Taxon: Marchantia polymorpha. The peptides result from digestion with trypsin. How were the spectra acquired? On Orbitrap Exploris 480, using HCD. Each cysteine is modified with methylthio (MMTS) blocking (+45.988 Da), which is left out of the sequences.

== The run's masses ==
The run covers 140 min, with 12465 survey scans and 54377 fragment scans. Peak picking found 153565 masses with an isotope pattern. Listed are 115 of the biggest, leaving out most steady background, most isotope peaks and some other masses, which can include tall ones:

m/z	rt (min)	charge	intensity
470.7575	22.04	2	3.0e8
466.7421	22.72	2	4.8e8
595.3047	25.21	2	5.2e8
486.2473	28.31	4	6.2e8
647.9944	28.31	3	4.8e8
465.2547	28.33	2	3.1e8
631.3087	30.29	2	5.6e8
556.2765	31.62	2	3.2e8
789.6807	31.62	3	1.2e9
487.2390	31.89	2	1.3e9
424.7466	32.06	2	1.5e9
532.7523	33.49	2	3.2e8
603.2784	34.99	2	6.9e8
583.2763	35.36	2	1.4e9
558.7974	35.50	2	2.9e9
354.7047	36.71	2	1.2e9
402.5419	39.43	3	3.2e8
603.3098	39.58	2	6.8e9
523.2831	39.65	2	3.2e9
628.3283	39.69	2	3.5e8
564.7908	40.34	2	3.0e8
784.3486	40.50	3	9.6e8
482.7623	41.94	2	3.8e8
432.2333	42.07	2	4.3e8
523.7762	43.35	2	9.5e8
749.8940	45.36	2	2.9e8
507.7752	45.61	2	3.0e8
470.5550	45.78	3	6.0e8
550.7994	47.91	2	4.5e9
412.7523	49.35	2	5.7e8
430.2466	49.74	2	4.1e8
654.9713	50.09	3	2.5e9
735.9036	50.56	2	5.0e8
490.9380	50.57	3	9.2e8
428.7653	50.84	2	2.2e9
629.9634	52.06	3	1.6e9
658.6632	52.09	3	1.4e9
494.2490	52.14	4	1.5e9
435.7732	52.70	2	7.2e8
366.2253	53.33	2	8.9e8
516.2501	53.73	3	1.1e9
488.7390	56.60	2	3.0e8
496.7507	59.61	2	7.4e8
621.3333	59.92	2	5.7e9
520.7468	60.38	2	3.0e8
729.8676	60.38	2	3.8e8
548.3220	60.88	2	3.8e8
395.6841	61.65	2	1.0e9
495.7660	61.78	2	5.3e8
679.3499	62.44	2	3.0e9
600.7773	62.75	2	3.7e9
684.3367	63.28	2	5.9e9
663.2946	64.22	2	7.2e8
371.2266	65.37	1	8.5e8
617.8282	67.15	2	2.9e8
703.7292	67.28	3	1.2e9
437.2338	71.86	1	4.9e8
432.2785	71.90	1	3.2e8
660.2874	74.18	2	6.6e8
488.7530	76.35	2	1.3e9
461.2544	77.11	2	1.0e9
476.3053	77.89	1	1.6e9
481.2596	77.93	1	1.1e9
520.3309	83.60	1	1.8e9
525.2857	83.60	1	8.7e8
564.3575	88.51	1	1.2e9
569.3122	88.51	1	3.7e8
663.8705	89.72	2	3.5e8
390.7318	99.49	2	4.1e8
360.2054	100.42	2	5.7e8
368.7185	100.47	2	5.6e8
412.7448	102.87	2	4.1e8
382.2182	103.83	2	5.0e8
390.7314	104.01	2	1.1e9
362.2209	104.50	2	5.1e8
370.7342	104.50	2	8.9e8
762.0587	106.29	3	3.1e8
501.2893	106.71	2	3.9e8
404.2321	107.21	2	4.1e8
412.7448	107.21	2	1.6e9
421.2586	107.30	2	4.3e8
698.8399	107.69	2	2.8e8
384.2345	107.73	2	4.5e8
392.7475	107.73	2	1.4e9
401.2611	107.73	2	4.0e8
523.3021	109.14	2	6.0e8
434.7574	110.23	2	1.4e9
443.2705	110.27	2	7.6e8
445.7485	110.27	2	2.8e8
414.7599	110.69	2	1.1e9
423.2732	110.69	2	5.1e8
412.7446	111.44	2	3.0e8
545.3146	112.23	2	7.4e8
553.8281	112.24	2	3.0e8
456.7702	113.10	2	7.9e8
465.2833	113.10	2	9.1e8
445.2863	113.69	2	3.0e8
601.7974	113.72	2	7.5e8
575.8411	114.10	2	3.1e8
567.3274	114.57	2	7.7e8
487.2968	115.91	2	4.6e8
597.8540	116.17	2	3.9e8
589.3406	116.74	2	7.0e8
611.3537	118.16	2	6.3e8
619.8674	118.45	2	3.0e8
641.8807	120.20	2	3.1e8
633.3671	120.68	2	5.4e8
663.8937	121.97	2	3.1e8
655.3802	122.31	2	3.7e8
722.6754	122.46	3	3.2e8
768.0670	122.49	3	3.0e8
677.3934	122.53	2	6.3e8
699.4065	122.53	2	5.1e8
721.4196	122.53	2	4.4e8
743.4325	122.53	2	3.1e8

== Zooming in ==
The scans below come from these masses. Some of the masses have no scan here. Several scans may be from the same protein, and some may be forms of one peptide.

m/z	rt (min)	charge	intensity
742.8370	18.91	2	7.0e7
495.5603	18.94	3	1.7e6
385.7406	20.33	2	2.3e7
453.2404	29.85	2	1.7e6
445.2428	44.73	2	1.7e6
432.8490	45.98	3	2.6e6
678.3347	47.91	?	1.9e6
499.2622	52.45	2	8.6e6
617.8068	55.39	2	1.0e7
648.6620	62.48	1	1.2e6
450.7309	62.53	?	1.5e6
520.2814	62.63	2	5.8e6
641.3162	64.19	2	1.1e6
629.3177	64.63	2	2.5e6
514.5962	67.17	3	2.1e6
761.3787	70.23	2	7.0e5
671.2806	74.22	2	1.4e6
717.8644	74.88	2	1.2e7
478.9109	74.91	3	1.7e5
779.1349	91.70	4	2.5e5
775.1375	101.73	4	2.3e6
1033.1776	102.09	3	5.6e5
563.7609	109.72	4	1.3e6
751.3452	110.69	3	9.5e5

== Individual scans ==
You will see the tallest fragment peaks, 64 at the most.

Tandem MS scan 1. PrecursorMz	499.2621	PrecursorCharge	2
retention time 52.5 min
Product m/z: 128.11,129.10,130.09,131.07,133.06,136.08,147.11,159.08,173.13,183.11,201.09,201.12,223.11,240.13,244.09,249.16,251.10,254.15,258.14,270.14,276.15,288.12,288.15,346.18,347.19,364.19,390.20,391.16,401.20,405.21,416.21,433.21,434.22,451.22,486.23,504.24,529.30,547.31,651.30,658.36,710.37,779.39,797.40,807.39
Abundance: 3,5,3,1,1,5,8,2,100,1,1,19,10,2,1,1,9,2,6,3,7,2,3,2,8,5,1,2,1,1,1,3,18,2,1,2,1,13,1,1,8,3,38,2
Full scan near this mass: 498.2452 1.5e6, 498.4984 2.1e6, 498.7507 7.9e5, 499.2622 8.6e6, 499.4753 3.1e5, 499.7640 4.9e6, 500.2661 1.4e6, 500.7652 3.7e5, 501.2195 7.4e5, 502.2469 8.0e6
Peptide call: SLSYLSAEK 0.99
Peak assignments:
147.11  y1
276.15  y2
347.19  y3
434.22  y4
547.31  y5
710.37  y6
797.40  y7
201.12  b2
288.15  b3
451.22  b4
129.10  y1-H2O
130.09  y1-NH3
258.14  y2-H2O
416.21  y4-H2O
529.30  y5-H2O
779.39  y7-H2O
390.20  y7-H2O²⁺
183.11  b2-H2O
270.14  b3-H2O
433.21  b4-H2O
173.13  a2
159.08  internal SA
201.09  internal AE
223.11  internal SY-CO
251.10  internal SY
288.12  internal SAE
346.18  internal LSY-H2O
364.19  internal LSY
401.20  internal LSAE
136.08  immonium Y

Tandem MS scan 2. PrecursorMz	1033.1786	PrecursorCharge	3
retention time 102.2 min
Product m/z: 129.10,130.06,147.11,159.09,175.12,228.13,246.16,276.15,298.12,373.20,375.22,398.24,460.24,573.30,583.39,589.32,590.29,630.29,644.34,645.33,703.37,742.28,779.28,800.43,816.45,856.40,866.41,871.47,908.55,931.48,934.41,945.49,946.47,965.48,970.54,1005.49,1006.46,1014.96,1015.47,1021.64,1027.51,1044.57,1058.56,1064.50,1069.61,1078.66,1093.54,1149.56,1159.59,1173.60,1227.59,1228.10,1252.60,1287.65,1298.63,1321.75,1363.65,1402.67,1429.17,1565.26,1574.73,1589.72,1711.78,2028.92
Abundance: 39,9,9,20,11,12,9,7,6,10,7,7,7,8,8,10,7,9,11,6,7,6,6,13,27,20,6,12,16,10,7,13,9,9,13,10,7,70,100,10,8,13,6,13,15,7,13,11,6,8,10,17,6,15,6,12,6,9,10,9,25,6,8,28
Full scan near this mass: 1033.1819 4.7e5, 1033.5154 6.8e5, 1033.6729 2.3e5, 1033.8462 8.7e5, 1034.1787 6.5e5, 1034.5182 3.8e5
Peptide call: KLMEAAGVAVVPGYHGDDQDIDLLQSEAR 0.99
Peak assignments:
175.12  y1
246.16  y2
590.29  y5
703.37  y6
816.45  y7
931.48  y8
1044.57  y9
1159.59  y10
1287.65  y11
1402.67  y12
1574.73  y14
1711.78  y15
856.40  y15²⁺
2028.92  y18
1014.96  y18²⁺
1064.50  y19²⁺
1149.56  y21²⁺
1227.59  y23²⁺
1298.63  y25²⁺
573.30  b5
644.34  b6
800.43  b8
871.47  b9
970.54  b10
1069.61  b11
1006.46  y18-NH3²⁺
228.13  internal AGV
1015.47  y18²⁺+i
1228.10  y23²⁺+i

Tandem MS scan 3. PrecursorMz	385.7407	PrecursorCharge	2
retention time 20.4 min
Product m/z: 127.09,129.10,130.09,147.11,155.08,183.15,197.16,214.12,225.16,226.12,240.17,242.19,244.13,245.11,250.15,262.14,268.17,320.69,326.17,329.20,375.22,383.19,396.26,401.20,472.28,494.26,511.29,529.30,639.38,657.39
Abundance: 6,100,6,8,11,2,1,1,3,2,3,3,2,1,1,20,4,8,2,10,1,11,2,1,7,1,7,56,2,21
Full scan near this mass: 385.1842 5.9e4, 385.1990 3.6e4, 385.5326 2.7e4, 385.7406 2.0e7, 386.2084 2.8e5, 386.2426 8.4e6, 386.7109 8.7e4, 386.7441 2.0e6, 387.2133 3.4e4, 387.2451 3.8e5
Peptide call: LKGPIDK 0.99
Peak assignments:
147.11  y1
262.14  y2
375.22  y3
472.28  y4
529.30  y5
657.39  y6
329.20  y6²⁺
242.19  b2
396.26  b4
129.10  y1-H2O
130.09  y1-NH3
244.13  y2-H2O
245.11  y2-NH3
511.29  y5-H2O
639.38  y6-H2O
320.69  y6-NH3²⁺
225.16  b2-NH3
127.09  internal GP-CO
155.08  internal GP
268.17  internal GPI
326.17  internal PID
383.19  internal GPID

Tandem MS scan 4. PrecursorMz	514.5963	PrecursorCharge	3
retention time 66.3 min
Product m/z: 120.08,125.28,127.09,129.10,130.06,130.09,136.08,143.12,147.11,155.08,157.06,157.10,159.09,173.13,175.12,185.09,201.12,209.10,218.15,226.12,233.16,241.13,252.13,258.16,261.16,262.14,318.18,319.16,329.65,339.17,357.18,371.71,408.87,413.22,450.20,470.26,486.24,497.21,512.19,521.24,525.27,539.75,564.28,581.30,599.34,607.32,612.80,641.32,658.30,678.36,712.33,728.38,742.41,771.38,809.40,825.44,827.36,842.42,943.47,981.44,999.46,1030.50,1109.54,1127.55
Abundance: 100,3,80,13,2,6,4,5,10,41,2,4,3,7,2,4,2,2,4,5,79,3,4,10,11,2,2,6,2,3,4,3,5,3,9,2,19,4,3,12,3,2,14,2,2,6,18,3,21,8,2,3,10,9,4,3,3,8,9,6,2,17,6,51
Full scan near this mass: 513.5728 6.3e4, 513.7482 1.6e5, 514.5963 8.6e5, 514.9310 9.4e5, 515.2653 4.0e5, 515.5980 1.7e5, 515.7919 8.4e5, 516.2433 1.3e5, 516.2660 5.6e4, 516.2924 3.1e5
Peptide call: FIGPPSTAIHAMGDK 0.99
Peak assignments:
147.11  y1
262.14  y2
319.16  y3
450.20  y4
521.24  y5
658.30  y6
329.65  y6²⁺
771.38  y7
842.42  y8
943.47  y9
1030.50  y10
1127.55  y11
564.28  y11²⁺
612.80  y12²⁺
408.87  y12³⁺
641.32  y13²⁺
261.16  b2
318.18  b3
129.10  y1-H2O
130.09  y1-NH3
1109.54  y11-H2O
233.16  a2
127.09  internal GP-CO
155.08  internal GP
157.10  internal PS-CO
185.09  internal PS
209.10  internal HA
252.13  internal GPP
339.17  internal GPPS
357.18  internal PSTA
470.26  internal PSTAI
607.32  internal PSTAIH
120.08  immonium F

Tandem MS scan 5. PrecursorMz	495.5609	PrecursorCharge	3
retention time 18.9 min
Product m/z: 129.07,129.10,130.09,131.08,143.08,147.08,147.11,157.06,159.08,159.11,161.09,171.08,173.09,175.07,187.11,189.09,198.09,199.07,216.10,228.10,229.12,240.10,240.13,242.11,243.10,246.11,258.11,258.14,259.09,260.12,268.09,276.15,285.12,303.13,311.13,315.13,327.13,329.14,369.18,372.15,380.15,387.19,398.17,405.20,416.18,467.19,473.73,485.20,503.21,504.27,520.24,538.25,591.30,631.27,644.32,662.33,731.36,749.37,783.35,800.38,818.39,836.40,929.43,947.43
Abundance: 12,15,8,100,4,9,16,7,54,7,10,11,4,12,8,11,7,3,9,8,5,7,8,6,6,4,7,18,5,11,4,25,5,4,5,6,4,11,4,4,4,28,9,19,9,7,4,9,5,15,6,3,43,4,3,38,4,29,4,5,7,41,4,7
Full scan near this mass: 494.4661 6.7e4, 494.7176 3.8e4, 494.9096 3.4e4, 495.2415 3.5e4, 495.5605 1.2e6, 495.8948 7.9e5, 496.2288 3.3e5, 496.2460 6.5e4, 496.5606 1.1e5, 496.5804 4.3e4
Peptide call: SATSSSQSSASVEEK 0.99
Peak assignments:
147.11  y1
276.15  y2
405.20  y3
504.27  y4
591.30  y5
662.33  y6
749.37  y7
836.40  y8
159.08  b2
260.12  b3
129.10  y1-H2O
130.09  y1-NH3
258.14  y2-H2O
387.19  y3-H2O
644.32  y6-H2O
731.36  y7-H2O
818.39  y8-H2O
947.43  y9-NH3
473.73  y9-H2O²⁺
242.11  b3-H2O
329.14  b4-H2O
416.18  b5-H2O
503.21  b6-H2O
631.27  b7-H2O
131.08  a2
147.08  internal SS-CO
157.06  internal SS-H2O
159.11  internal SV-CO
161.09  internal TS-CO
171.08  internal TS-H2O
173.09  internal AT
175.07  internal SS
187.11  internal SV
189.09  internal TS
198.09  internal SQ-H2O
216.10  internal SQ
228.10  internal SSA-H2O
229.12  internal VE
246.11  internal SSA
259.09  internal EE
285.12  internal SSQ-H2O
303.13  internal SSQ

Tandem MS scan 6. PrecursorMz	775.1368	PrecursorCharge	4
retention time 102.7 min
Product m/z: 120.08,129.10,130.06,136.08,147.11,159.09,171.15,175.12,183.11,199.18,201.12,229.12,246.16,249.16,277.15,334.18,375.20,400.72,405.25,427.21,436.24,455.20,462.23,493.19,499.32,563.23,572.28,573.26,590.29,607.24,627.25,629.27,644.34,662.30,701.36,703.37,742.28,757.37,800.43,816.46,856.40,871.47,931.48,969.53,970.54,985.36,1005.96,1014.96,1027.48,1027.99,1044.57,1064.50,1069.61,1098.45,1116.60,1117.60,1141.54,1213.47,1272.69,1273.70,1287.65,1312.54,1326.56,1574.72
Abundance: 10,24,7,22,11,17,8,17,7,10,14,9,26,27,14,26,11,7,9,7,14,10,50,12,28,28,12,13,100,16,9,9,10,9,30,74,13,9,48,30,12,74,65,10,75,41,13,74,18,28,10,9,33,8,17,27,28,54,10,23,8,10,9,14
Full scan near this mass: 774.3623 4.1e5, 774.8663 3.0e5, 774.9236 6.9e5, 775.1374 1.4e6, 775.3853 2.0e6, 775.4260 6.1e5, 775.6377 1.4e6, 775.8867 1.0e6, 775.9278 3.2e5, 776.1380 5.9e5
Same neutral mass as scan 2, at another charge and at about the same time. Recurring here: that scan's y7, y8, y9, y11, y14, y15²⁺, y18²⁺ and y19²⁺.
Peptide call: KLMEAAGVAVVPGYHGDDQDIDLLQSEAR 0.99
Peak assignments:
175.12  y1
246.16  y2
375.20  y3
462.23  y4
590.29  y5
703.37  y6
816.46  y7
931.48  y8
1044.57  y9
1287.65  y11
1574.72  y14
856.40  y15²⁺
1014.96  y18²⁺
1064.50  y19²⁺
644.34  b6
701.36  b7
800.43  b8
400.72  b8²⁺
871.47  b9
436.24  b9²⁺
970.54  b10
1069.61  b11
1027.48  b20²⁺
1141.54  b22²⁺
572.28  y5-H2O
573.26  y5-NH3
1005.96  y18-H2O²⁺
201.12  internal DI-CO
229.12  internal DI
455.20  internal PGYH
627.25  internal PGYHGD
136.08  immonium Y
1027.99  b20²⁺+i
Likely co-fragmented peptide: IYGVFDNQLPAALK (2+, m/z 774.92): y1 147.11, b2 277.15, b3 334.18, y5 499.32, y9 969.53, y10 1116.60, y12 1272.69

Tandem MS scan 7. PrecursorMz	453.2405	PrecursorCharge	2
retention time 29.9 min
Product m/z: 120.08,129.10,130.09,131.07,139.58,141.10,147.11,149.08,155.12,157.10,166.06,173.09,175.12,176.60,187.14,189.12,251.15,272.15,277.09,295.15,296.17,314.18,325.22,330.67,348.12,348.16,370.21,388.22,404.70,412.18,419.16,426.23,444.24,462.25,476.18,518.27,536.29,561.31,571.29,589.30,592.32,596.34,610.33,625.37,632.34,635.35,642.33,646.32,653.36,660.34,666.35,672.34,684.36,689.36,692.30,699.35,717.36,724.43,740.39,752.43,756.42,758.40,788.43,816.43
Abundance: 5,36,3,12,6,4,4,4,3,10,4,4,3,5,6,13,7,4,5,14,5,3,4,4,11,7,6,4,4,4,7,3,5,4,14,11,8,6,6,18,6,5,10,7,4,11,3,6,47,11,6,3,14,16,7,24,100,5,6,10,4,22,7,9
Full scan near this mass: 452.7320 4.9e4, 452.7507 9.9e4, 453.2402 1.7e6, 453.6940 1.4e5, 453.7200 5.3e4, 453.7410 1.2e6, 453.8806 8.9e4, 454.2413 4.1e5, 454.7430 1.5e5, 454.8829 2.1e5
Peptide call: KLM[+15.9949]EAAGVA 0.98
Peak assignments:
189.12  y2
388.22  y5
518.27  b4
589.30  b5
295.15  b5²⁺
660.34  b6
330.67  b6²⁺
717.36  b7
816.43  b8
325.22  b3-CH4SO
571.29  b5-H2O
596.34  b6-CH4SO
642.33  b6-H2O
653.36  b7-CH4SO
699.35  b7-H2O
752.43  b8-CH4SO
561.31  a5
632.34  a6
689.36  a7
788.43  a8
348.12  internal M[+15.9949]EA
419.16  internal M[+15.9949]EAA

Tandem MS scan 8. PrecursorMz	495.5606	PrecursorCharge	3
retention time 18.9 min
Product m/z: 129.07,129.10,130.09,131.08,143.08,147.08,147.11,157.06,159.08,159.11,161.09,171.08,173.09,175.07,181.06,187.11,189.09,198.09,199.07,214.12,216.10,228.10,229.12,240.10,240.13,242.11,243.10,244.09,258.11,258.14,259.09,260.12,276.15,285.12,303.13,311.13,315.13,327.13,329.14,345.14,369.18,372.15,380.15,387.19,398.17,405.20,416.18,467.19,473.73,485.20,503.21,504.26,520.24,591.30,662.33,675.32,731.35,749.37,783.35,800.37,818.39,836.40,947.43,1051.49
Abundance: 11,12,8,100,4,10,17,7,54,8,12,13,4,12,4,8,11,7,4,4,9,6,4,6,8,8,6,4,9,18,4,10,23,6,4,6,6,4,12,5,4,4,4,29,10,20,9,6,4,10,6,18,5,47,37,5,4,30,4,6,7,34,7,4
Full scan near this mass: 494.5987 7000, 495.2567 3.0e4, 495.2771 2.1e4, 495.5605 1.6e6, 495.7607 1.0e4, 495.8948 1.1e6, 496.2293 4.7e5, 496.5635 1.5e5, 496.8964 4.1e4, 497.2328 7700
Same precursor as scan 5 and at about the same time. The peaks in common include scan 5's y1, y2, y3, y4, y5, y6, y7 and y8.
Peptide call: SATSSSQSSASVEEK 0.99
Peak assignments:
147.11  y1
276.15  y2
405.20  y3
504.26  y4
591.30  y5
662.33  y6
749.37  y7
836.40  y8
1051.49  y10
159.08  b2
260.12  b3
129.10  y1-H2O
130.09  y1-NH3
258.14  y2-H2O
387.19  y3-H2O
731.35  y7-H2O
818.39  y8-H2O
947.43  y9-NH3
473.73  y9-H2O²⁺
242.11  b3-H2O
329.14  b4-H2O
416.18  b5-H2O
503.21  b6-H2O
131.08  a2
147.08  internal SS-CO
157.06  internal SS-H2O
159.11  internal SV-CO
161.09  internal TS-CO
171.08  internal TS-H2O
173.09  internal AT
175.07  internal SS
187.11  internal SV
189.09  internal TS
198.09  internal SQ-H2O
216.10  internal SQ
229.12  internal VE
259.09  internal EE
285.12  internal SSQ-H2O
303.13  internal SSQ

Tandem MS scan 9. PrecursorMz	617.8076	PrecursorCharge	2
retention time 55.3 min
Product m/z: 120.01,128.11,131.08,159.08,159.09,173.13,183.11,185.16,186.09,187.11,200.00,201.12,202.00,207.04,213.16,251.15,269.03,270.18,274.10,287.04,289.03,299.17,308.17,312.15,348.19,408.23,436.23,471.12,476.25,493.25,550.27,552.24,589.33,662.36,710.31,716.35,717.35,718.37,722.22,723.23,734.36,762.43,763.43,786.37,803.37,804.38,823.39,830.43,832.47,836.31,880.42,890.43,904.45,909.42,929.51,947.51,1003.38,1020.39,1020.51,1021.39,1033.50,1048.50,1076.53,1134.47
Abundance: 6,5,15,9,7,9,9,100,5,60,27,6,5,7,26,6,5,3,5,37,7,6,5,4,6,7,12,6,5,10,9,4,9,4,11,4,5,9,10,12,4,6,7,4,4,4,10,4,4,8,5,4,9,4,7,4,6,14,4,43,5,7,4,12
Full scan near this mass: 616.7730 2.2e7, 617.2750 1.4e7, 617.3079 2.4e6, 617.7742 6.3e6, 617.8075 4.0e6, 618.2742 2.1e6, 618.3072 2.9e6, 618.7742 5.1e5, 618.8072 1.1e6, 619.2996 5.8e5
Peptide call: SADEAVHIGPAPA 0.99
Peak assignments:
187.11  y2
662.36  y7
832.47  y9
1076.53  y11
159.08  b2
274.10  b3
710.31  b7
823.39  b8
880.42  b9
1048.50  b11
131.08  a2
1020.51  a11

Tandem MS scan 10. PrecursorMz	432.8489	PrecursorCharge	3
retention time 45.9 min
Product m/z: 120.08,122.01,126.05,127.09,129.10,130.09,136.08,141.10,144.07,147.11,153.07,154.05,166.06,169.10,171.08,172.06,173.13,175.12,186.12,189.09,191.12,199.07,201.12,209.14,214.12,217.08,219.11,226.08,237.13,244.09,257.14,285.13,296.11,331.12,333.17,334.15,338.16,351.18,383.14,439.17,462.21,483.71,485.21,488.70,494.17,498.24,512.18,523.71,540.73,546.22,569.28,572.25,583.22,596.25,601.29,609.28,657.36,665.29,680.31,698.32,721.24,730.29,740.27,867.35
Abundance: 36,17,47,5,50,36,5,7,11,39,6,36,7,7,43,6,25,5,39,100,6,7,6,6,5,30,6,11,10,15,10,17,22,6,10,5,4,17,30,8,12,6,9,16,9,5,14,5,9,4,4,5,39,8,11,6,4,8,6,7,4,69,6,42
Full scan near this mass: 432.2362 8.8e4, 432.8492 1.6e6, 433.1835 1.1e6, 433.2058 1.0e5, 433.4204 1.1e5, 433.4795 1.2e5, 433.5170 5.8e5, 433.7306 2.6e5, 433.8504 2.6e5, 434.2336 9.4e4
Peptide call: SENVHFAESCK 0.99
Peak assignments:
147.11  y1
296.11  y2
383.14  y3
512.18  y4
583.22  y5
730.29  y6
867.35  y7
483.71  y8²⁺
540.73  y9²⁺
217.08  b2
331.12  b3
129.10  y1-H2O
130.09  y1-NH3
494.17  y4-H2O
596.25  y10-H2O²⁺
199.07  b2-H2O
189.09  a2
186.12  internal NV-CO
191.12  internal FA-CO
209.14  internal VH-CO
214.12  internal NV
219.11  internal FA
226.08  internal EN-H2O
237.13  internal VH
244.09  internal EN
257.14  internal HF-CO
285.13  internal HF
351.18  internal NVH
485.21  internal HFAE
498.24  internal NVHF
120.08  immonium F

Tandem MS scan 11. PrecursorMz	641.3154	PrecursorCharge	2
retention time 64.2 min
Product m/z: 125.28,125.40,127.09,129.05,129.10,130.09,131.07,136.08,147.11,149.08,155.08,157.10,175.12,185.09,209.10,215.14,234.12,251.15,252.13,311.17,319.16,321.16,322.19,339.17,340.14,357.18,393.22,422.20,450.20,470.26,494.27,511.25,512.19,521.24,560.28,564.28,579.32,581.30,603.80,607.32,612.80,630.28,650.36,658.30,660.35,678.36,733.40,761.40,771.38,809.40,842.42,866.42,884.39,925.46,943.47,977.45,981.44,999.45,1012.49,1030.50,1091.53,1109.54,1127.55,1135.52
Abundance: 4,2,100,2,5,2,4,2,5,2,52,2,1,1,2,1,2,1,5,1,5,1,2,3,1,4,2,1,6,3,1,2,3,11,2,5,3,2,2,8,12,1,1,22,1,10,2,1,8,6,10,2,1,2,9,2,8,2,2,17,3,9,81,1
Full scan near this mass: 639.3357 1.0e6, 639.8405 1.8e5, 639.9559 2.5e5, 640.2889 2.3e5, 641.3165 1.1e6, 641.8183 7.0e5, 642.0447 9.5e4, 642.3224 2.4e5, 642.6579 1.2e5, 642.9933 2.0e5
Against scan 4, the neutral mass is about 260.15 Da lighter. Recurring here: that scan's y6, y7, y8, y9, y10, y11, y11²⁺ and y12²⁺.
Peptide call: GPPSTAIHAMGDK 0.99
Peak assignments:
147.11  y1
319.16  y3
450.20  y4
521.24  y5
658.30  y6
771.38  y7
842.42  y8
943.47  y9
1030.50  y10
1127.55  y11
564.28  y11²⁺
612.80  y12²⁺
155.08  b2
252.13  b3
339.17  b4
511.25  b6
761.40  b8
1135.52  b12
129.10  y1-H2O
130.09  y1-NH3
925.46  y9-H2O
1012.49  y10-H2O
1109.54  y11-H2O
603.80  y12-H2O²⁺
234.12  b3-H2O
321.16  b4-H2O
422.20  b5-H2O
127.09  a2
311.17  a4
733.40  a8
157.10  internal PS-CO
185.09  internal PS
209.10  internal HA
251.15  internal IH
322.19  internal AIH
340.14  internal HAM
357.18  internal PSTA
393.22  internal AIHA
470.26  internal PSTAI
607.32  internal PSTAIH

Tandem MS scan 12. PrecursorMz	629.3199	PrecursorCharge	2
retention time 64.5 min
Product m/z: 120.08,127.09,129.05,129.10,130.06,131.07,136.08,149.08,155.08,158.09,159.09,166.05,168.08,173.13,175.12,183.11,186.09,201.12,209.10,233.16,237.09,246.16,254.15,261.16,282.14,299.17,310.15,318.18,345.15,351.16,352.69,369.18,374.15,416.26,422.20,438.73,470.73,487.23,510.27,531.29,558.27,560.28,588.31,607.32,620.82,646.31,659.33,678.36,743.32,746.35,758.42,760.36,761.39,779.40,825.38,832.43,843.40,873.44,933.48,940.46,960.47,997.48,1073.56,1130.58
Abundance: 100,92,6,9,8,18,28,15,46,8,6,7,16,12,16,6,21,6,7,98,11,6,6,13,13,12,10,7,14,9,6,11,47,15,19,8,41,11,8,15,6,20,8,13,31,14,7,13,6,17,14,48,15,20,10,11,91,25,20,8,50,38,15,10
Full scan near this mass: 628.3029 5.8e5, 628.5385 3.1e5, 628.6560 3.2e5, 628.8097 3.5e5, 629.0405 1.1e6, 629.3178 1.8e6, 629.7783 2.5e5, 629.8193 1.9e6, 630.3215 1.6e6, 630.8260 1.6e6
Relative to scan 4, the neutral mass is about 284.14 Da lighter. The peaks in common include scan 4's b2 and b3. Moved by the same mass: that scan's y4 to 166.05 (y1 here), y5 to 237.09 (y2 here), y6 to 374.15 (y3 here), y7 to 487.23 (y4 here), y8 to 558.27 (y5 here).
Peptide call: FIGPPSTAIHAM[+15.9949] 0.99
Peak assignments:
166.05  y1
237.09  y2
374.15  y3
487.23  y4
558.27  y5
746.35  y7
843.40  y8
422.20  y8²⁺
940.46  y9
470.73  y9²⁺
997.48  y10
261.16  b2
318.18  b3
310.15  y3-CH4SO
779.40  y8-CH4SO
825.38  y8-H2O
438.73  y9-CH4SO²⁺
933.48  y10-CH4SO
233.16  a2
127.09  internal GP-CO
155.08  internal GP
209.10  internal HA
282.14  internal PPS
607.32  internal PSTAIH
120.08  immonium F

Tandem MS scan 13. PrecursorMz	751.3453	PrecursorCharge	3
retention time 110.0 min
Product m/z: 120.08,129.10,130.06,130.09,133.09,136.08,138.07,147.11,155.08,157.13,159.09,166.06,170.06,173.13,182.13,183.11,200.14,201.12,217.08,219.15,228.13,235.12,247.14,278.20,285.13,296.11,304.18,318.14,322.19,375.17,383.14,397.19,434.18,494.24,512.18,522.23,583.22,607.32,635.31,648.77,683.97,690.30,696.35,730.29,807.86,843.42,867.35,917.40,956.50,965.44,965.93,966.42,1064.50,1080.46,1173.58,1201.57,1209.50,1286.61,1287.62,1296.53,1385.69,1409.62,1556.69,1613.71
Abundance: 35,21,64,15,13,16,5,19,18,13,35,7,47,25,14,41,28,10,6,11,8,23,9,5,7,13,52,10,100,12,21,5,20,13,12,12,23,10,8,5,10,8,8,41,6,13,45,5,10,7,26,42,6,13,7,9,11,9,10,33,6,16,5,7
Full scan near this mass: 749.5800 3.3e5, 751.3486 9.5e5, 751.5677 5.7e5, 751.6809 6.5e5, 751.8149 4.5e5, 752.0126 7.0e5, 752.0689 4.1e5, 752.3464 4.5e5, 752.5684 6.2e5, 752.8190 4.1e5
Compared with scan 10, this peptide measures about 955.49 Da heavier. Shared peaks include that scan's y1, y2, y3, y4, y5, y6 and y7. Moved by the same mass: that scan's b3 to 1286.61 (b12 here).
Peptide call: AIHPGYGFLSENVHFAESCK 0.99
Peak assignments:
147.11  y1
296.11  y2
383.14  y3
512.18  y4
583.22  y5
730.29  y6
867.35  y7
434.18  y7²⁺
966.42  y8
1080.46  y9
1209.50  y10
1296.53  y11
648.77  y11²⁺
1409.62  y12
1556.69  y13
1613.71  y14
917.40  y16²⁺
965.93  y17²⁺
322.19  b3
696.35  b7
843.42  b8
956.50  b9
1286.61  b12
1385.69  b13
129.10  y1-H2O
130.09  y1-NH3
304.18  b3-H2O
157.13  a2
155.08  internal PG
173.13  internal LS-CO
183.11  internal LS-H2O
201.12  internal LS
217.08  internal SE
235.12  internal HP
285.13  internal HF
318.14  internal PGY
375.17  internal PGYG
522.23  internal PGYGF
120.08  immonium F
136.08  immonium Y
1287.62  b12+i

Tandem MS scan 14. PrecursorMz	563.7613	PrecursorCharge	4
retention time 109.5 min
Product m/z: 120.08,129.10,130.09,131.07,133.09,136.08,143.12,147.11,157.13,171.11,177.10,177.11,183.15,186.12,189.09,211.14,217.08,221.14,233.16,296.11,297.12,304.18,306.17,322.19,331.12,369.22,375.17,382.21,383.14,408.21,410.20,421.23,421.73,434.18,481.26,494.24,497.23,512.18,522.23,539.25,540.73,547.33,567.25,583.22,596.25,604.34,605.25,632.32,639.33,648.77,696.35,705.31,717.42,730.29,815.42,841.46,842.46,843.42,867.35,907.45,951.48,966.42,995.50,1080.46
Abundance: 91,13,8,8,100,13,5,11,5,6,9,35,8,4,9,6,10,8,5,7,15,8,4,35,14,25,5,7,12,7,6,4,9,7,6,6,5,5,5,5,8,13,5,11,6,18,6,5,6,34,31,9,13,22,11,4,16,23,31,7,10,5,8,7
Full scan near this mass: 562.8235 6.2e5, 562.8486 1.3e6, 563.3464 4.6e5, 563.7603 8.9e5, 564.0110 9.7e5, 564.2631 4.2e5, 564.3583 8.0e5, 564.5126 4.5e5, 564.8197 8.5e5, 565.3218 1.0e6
The same neutral mass as scan 13, at another charge and at about the same time. The peaks in common include scan 13's y4, y5, y6, y7, y7²⁺, y8, y9 and y11²⁺.
Peptide call: AIHPGYGFLSENVHFAESCK 0.99
Peak assignments:
147.11  y1
296.11  y2
383.14  y3
512.18  y4
583.22  y5
730.29  y6
867.35  y7
434.18  y7²⁺
966.42  y8
1080.46  y9
540.73  y9²⁺
605.25  y10²⁺
648.77  y11²⁺
705.31  y12²⁺
322.19  b3
639.33  b6
696.35  b7
843.42  b8
129.10  y1-H2O
130.09  y1-NH3
596.25  y10-H2O²⁺
304.18  b3-H2O
157.13  a2
815.42  a8
189.09  internal SE-CO
217.08  internal SE
331.12  internal SEN
375.17  internal PGYG
522.23  internal PGYGF
120.08  immonium F
136.08  immonium Y

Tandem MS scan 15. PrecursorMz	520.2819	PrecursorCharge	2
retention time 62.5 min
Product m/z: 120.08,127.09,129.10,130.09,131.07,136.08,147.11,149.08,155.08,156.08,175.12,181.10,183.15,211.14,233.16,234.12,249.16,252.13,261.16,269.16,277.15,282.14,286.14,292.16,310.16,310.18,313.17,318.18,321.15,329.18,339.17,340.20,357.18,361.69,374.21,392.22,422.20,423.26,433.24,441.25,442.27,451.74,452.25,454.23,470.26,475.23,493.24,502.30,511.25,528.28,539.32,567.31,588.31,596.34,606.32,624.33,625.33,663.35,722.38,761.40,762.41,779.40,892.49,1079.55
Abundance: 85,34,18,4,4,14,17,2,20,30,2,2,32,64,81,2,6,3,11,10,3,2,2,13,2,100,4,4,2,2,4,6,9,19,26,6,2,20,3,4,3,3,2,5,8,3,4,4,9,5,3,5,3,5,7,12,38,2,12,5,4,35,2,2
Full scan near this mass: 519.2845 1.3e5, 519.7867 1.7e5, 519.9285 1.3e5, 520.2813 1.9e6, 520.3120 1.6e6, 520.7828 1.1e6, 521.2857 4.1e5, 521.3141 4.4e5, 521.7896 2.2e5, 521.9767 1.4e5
Against scan 4, this peptide measures about 502.22 Da lighter. The peaks in common include scan 4's b2 and b3. Shifted by that mass: scan 4's y6 to 156.08 (y1 here), y7 to 269.16 (y2 here), y8 to 340.20 (y3 here), y9 to 441.25 (y4 here), y10 to 528.28 (y5 here).
Peptide call: FIGPPSTAIH 0.99
Peak assignments:
156.08  y1
269.16  y2
340.20  y3
441.25  y4
528.28  y5
625.33  y6
313.17  y6²⁺
722.38  y7
361.69  y7²⁺
779.40  y8
892.49  y9
261.16  b2
318.18  b3
761.40  y8-H2O
233.16  a2
127.09  internal GP-CO
155.08  internal GP
252.13  internal GPP
282.14  internal PPS
286.14  internal PST
339.17  internal GPPS
357.18  internal PSTA
454.23  internal PPSTA
470.26  internal PSTAI
567.31  internal PPSTAI
120.08  immonium F

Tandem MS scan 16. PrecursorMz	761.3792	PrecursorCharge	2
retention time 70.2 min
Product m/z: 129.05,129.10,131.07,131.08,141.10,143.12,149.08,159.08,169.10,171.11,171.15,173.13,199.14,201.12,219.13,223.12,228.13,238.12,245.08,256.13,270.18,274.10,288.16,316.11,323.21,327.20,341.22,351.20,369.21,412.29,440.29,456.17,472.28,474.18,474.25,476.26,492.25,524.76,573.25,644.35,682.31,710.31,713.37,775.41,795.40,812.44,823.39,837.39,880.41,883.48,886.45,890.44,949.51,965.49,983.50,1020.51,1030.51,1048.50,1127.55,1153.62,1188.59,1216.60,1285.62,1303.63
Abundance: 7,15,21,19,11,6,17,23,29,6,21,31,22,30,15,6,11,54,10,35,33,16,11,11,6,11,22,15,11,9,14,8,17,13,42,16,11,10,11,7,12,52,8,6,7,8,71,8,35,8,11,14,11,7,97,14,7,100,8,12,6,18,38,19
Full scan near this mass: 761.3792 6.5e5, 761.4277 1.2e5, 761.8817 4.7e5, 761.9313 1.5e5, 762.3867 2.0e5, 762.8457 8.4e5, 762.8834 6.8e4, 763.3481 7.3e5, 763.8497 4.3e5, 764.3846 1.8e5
Compared with scan 9, the neutral mass is about 287.14 Da heavier. Recurring here: that scan's b2, b3, b7, b8, b9 and b11. Shifted by that mass: scan 9's y2 to 474.25 (y5 here), y7 to 949.51 (y10 here).
Peptide call: SADEAVHIGPAPASLS 0.99
Peak assignments:
219.13  y2
474.25  y5
812.44  y9
949.51  y10
159.08  b2
274.10  b3
474.18  b5
573.25  b6
710.31  b7
823.39  b8
880.41  b9
1048.50  b11
524.76  b11²⁺
1216.60  b13
1303.63  b14
201.12  y2-H2O
288.16  y3-H2O
456.17  b5-H2O
1127.55  b12-H2O
1285.62  b14-H2O
131.08  a2
682.31  a7
795.40  a8
1020.51  a11
1188.59  a13
141.10  internal PA-CO
143.12  internal AV-CO
169.10  internal PA
171.11  internal AV
238.12  internal PAS-H2O
245.08  internal DE
256.13  internal PAS
316.11  internal ADE
369.21  internal PASL

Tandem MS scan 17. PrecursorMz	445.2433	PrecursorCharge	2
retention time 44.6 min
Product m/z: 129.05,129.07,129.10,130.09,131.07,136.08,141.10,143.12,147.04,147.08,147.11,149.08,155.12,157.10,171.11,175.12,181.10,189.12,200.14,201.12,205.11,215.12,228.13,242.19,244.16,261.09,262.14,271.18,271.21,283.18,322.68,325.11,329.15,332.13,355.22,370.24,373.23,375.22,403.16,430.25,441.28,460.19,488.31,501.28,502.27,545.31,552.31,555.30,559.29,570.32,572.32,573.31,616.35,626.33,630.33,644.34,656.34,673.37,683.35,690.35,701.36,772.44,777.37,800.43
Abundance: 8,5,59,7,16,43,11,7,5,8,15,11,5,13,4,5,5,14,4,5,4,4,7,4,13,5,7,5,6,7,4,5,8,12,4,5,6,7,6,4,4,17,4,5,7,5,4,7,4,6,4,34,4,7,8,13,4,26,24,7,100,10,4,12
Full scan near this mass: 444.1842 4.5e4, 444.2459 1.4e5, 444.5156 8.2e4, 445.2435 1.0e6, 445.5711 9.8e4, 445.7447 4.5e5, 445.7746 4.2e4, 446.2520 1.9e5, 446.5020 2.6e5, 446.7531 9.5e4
Against scan 7, the neutral mass is about 15.99 Da lighter. Shared peaks include scan 7's y2. Moved by the same mass, divided by the ion's charge: that scan's b4 to 502.27, b5 to 573.31, b6 to 644.34, b6²⁺ to 322.68, b7 to 701.36.
Peptide call: KLMEAAGVA 0.99
Peak assignments:
189.12  y2
242.19  b2
373.23  b3
502.27  b4
573.31  b5
644.34  b6
322.68  b6²⁺
701.36  b7
800.43  b8
171.11  y2-H2O
228.13  y3-H2O
355.22  b3-H2O
555.30  b5-H2O
626.33  b6-H2O
683.35  b7-H2O
545.31  a5
616.35  a6
673.37  a7
772.44  a8
329.15  internal EAAG
332.13  internal MEA
403.16  internal MEAA

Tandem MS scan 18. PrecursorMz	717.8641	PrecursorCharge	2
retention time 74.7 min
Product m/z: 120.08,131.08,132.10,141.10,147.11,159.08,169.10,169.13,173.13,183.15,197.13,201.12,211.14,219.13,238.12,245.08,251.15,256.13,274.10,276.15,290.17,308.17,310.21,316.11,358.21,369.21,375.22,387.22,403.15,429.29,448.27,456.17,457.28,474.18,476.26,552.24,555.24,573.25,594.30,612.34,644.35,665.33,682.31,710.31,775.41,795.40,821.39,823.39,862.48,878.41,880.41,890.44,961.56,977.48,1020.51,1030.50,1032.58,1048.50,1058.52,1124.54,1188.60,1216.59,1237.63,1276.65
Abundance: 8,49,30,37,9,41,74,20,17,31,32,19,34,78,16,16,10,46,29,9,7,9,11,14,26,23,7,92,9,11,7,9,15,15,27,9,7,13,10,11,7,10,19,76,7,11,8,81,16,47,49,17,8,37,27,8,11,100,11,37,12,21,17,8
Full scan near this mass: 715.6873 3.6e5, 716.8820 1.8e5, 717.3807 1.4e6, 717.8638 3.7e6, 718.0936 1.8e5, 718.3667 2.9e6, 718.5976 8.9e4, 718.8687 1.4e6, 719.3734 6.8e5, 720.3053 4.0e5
Against scan 16, the neutral mass is about 87.03 Da lighter. The peaks in common include scan 16's b3, b5, b6, b7, b8, b9, b11 and b13. Moved by the same mass: scan 16's y2 to 132.10 (y1 here), y5 to 387.22 (y4 here), y10 to 862.48 (y9 here).
Peptide call: SADEAVHIGPAPASL 0.99
Peak assignments:
132.10  y1
219.13  y2
290.17  y3
387.22  y4
612.34  y7
862.48  y9
1032.58  y11
1276.65  y13
159.08  b2
274.10  b3
403.15  b4
474.18  b5
573.25  b6
710.31  b7
823.39  b8
880.41  b9
977.48  b10
1048.50  b11
1216.59  b13
201.12  y2-H2O
369.21  y4-H2O
456.17  b5-H2O
555.24  b6-H2O
131.08  a2
682.31  a7
795.40  a8
1020.51  a11
1188.60  a13
141.10  internal PA-CO
169.10  internal PA
238.12  internal PAS-H2O
245.08  internal DE
251.15  internal HI
256.13  internal PAS
308.17  internal AVH
316.11  internal ADE

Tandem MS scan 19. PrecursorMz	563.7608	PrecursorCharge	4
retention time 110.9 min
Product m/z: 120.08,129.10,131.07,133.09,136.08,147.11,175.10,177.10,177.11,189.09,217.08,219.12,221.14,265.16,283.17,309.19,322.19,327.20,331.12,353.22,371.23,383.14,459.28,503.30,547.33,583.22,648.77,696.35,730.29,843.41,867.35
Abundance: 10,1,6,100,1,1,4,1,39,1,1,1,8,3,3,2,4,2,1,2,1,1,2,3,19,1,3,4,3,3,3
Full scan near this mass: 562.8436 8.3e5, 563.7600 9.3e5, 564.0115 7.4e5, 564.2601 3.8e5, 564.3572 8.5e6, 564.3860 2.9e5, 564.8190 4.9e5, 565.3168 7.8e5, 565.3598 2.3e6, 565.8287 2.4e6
Same neutral mass as scan 13, at another charge. Shared peaks include scan 13's b7, b8, y1, y3, y5, y6, y7 and y11²⁺.
Peptide call: AIHPGYGFLSENVHFAESCK 0.90
Peak assignments:
147.11  y1
383.14  y3
583.22  y5
730.29  y6
867.35  y7
648.77  y11²⁺
322.19  b3
696.35  b7
843.41  b8
129.10  y1-H2O
120.08  immonium F
136.08  immonium Y

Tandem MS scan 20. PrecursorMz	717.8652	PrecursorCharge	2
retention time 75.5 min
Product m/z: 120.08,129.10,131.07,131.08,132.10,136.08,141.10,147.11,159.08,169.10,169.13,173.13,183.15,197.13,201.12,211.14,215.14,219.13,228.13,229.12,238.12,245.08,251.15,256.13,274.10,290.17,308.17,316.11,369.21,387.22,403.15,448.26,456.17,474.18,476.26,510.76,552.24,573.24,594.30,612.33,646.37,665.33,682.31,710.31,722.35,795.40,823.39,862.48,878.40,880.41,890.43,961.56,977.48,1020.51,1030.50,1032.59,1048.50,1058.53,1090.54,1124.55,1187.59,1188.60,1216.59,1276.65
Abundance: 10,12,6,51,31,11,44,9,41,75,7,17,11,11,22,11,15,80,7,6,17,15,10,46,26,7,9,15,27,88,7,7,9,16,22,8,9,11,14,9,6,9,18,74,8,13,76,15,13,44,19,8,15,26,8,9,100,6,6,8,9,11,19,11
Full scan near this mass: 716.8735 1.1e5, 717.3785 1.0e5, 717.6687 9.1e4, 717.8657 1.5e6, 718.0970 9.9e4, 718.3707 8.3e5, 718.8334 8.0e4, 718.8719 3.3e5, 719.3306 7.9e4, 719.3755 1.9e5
Same precursor as scan 18. Shared peaks include scan 18's y1, y2, y3, y4, y7, y9, y11 and y13.
Peptide call: SADEAVHIGPAPASL 0.99
Peak assignments:
132.10  y1
219.13  y2
290.17  y3
387.22  y4
612.33  y7
862.48  y9
1032.59  y11
1276.65  y13
159.08  b2
274.10  b3
403.15  b4
474.18  b5
710.31  b7
823.39  b8
880.41  b9
977.48  b10
1048.50  b11
1216.59  b13
201.12  y2-H2O
369.21  y4-H2O
456.17  b5-H2O
1030.50  b11-H2O
131.08  a2
682.31  a7
795.40  a8
1020.51  a11
1188.60  a13
141.10  internal PA-CO
169.10  internal PA
238.12  internal PAS-H2O
245.08  internal DE
251.15  internal HI
256.13  internal PAS
308.17  internal AVH
316.11  internal ADE

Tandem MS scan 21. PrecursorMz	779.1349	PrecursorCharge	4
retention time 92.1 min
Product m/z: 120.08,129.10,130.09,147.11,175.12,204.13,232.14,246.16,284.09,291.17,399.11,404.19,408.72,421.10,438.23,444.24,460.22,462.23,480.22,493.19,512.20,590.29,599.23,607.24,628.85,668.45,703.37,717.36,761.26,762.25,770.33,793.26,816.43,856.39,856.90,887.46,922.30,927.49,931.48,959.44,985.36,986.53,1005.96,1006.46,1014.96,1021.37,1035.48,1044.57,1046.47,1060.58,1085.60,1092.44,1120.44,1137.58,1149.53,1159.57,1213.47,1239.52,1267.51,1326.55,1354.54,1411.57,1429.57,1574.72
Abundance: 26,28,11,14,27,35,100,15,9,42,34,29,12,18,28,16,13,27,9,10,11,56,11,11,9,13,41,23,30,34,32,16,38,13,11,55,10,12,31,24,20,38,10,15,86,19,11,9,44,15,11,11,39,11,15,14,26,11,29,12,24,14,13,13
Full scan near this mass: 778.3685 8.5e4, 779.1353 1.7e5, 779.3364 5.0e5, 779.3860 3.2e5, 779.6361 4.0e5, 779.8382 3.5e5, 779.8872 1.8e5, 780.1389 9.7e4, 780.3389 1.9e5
Against scan 6, this peptide measures about 15.99 Da heavier. The peaks in common include that scan's y4, y5, y6, y8, y9, y14, y15²⁺ and y18²⁺. Shifted by that mass, divided by the ion's charge: scan 6's b7 to 717.36, b8 to 816.43, b8²⁺ to 408.72, b9 to 887.46, b9²⁺ to 444.24.
Peptide call: KLM[+15.9949]EAAGVAVVPGYHGDDQDIDLLQSEAR 0.99
Peak assignments:
175.12  y1
246.16  y2
462.23  y4
590.29  y5
703.37  y6
931.48  y8
1044.57  y9
1574.72  y14
856.39  y15²⁺
1014.96  y18²⁺
717.36  b7
816.43  b8
408.72  b8²⁺
887.46  b9
444.24  b9²⁺
986.53  b10
1085.60  b11
1035.48  b20²⁺
1149.53  b22²⁺
1005.96  y18-H2O²⁺
1006.46  y18-NH3²⁺

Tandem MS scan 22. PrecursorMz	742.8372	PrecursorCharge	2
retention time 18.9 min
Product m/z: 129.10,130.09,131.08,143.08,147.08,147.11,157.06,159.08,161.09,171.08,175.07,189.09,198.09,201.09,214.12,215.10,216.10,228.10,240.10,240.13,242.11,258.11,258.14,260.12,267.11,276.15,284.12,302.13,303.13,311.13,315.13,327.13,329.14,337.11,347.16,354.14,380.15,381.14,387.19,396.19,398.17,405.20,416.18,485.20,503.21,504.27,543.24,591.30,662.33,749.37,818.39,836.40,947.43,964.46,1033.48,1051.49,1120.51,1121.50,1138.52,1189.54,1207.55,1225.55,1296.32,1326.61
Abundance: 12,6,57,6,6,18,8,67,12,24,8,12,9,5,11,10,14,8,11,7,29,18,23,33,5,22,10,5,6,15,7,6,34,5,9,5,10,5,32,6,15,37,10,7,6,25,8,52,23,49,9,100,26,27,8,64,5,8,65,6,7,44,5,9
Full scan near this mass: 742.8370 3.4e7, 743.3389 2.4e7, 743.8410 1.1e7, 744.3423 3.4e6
The same neutral mass as scan 8, in a different charge state and at about the same time. Shared peaks include scan 8's y2, y3, y4, y5, y6, y7, y8 and y10.
Peptide call: SATSSSQSSASVEEK 0.99
Peak assignments:
147.11  y1
276.15  y2
405.20  y3
504.27  y4
591.30  y5
662.33  y6
749.37  y7
836.40  y8
964.46  y9
1051.49  y10
1138.52  y11
1225.55  y12
1326.61  y13
159.08  b2
260.12  b3
347.16  b4
129.10  y1-H2O
130.09  y1-NH3
258.14  y2-H2O
387.19  y3-H2O
818.39  y8-H2O
947.43  y9-NH3
1033.48  y10-H2O
1120.51  y11-H2O
1121.50  y11-NH3
1207.55  y12-H2O
242.11  b3-H2O
329.14  b4-H2O
416.18  b5-H2O
503.21  b6-H2O
131.08  a2
147.08  internal SS-CO
157.06  internal SS-H2O
161.09  internal TS-CO
171.08  internal TS-H2O
175.07  internal SS
189.09  internal TS
198.09  internal SQ-H2O
216.10  internal SQ
303.13  internal SSQ

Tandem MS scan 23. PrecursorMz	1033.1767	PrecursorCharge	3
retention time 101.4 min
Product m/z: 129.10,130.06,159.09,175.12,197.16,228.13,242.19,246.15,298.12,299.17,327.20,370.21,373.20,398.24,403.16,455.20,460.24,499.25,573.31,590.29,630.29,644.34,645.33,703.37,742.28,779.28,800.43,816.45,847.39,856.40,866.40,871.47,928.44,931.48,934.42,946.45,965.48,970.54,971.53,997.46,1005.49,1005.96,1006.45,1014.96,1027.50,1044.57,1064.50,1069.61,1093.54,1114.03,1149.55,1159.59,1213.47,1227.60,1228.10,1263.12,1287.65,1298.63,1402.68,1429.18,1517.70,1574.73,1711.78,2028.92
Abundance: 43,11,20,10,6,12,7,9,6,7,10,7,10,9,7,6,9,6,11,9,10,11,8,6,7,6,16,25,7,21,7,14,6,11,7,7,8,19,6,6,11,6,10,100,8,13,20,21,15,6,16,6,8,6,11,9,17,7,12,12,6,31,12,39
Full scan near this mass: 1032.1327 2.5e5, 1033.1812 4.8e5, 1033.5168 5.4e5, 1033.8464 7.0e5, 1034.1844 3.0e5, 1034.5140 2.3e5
Same precursor as scan 2. Shared peaks include scan 2's y15, y15²⁺, y18, y18²⁺, y19²⁺, y21²⁺, y23²⁺ and y25²⁺.
Peptide call: KLMEAAGVAVVPGYHGDDQDIDLLQSEAR 0.99
Peak assignments:
175.12  y1
246.15  y2
590.29  y5
703.37  y6
816.45  y7
931.48  y8
1044.57  y9
1159.59  y10
1287.65  y11
1402.68  y12
1517.70  y13
1574.73  y14
1711.78  y15
856.40  y15²⁺
2028.92  y18
1014.96  y18²⁺
1064.50  y19²⁺
1114.03  y20²⁺
1149.55  y21²⁺
1227.60  y23²⁺
1263.12  y24²⁺
1298.63  y25²⁺
242.19  b2
573.31  b5
644.34  b6
800.43  b8
871.47  b9
970.54  b10
1069.61  b11
847.39  y15-H2O²⁺
1005.96  y18-H2O²⁺
1006.45  y18-NH3²⁺
228.13  internal AGV
299.17  internal AAGV
327.20  internal GVAV
403.16  internal MEAA
455.20  internal PGYH
1228.10  y23²⁺+i

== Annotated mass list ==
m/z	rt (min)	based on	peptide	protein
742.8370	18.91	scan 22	SATSSSQSSASVEEK	Methylcrotonoyl-CoA carboxylase subunit alpha, mitochondrial (A0A176W0T2)
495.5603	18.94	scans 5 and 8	SATSSSQSSASVEEK	Methylcrotonoyl-CoA carboxylase subunit alpha, mitochondrial (A0A176W0T2)
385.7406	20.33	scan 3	LKGPIDK	Methylcrotonoyl-CoA carboxylase subunit alpha, mitochondrial (A0A176W0T2)
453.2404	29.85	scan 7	KLM[+15.9949]EAAGVA	Methylcrotonoyl-CoA carboxylase subunit alpha, mitochondrial (A0A176W0T2)
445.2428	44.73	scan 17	KLMEAAGVA	Methylcrotonoyl-CoA carboxylase subunit alpha, mitochondrial (A0A176W0T2)
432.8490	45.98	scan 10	SENVHFAESCK	Methylcrotonoyl-CoA carboxylase subunit alpha, mitochondrial (A0A176W0T2)
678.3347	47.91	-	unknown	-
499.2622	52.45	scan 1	SLSYLSAEK	Methylcrotonoyl-CoA carboxylase subunit alpha, mitochondrial (A0A176W0T2)
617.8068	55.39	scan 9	SADEAVHIGPAPA	Methylcrotonoyl-CoA carboxylase subunit alpha, mitochondrial (A0A176W0T2)
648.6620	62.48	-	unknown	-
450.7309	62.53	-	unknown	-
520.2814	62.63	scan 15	FIGPPSTAIH	Methylcrotonoyl-CoA carboxylase subunit alpha, mitochondrial (A0A176W0T2)
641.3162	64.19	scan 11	GPPSTAIHAMGDK	Methylcrotonoyl-CoA carboxylase subunit alpha, mitochondrial (A0A176W0T2)
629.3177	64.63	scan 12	FIGPPSTAIHAM[+15.9949]	Methylcrotonoyl-CoA carboxylase subunit alpha, mitochondrial (A0A176W0T2)
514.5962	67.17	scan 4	FIGPPSTAIHAMGDK	Methylcrotonoyl-CoA carboxylase subunit alpha, mitochondrial (A0A176W0T2)
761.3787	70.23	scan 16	SADEAVHIGPAPASLS	Methylcrotonoyl-CoA carboxylase subunit alpha, mitochondrial (A0A176W0T2)
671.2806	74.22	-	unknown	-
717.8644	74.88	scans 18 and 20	SADEAVHIGPAPASL	Methylcrotonoyl-CoA carboxylase subunit alpha, mitochondrial (A0A176W0T2)
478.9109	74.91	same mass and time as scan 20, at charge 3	SADEAVHIGPAPASL	Methylcrotonoyl-CoA carboxylase subunit alpha, mitochondrial (A0A176W0T2)
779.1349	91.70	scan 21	KLM[+15.9949]EAAGVAVVPGYHGDDQDIDLLQSEAR	Methylcrotonoyl-CoA carboxylase subunit alpha, mitochondrial (A0A176W0T2)
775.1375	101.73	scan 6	KLMEAAGVAVVPGYHGDDQDIDLLQSEAR	Methylcrotonoyl-CoA carboxylase subunit alpha, mitochondrial (A0A176W0T2)
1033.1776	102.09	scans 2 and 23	KLMEAAGVAVVPGYHGDDQDIDLLQSEAR	Methylcrotonoyl-CoA carboxylase subunit alpha, mitochondrial (A0A176W0T2)
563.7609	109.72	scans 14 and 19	AIHPGYGFLSENVHFAESCK	Methylcrotonoyl-CoA carboxylase subunit alpha, mitochondrial (A0A176W0T2)
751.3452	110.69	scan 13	AIHPGYGFLSENVHFAESCK	Methylcrotonoyl-CoA carboxylase subunit alpha, mitochondrial (A0A176W0T2)

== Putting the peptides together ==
- Scans 1, 2, 3, 4, 5, 6, 7, 8, 9, 10, 11, 12, 13, 14, 15, 16, 17, 18, 19, 20, 21, 22 and 23: 14 peptides of Methylcrotonoyl-CoA carboxylase subunit alpha, mitochondrial (AXG93_3437s1140, A0A176W0T2). These scans cover residues 58-79, 119-140, 152-171, 177-191 and 196-224 of its 803 residues.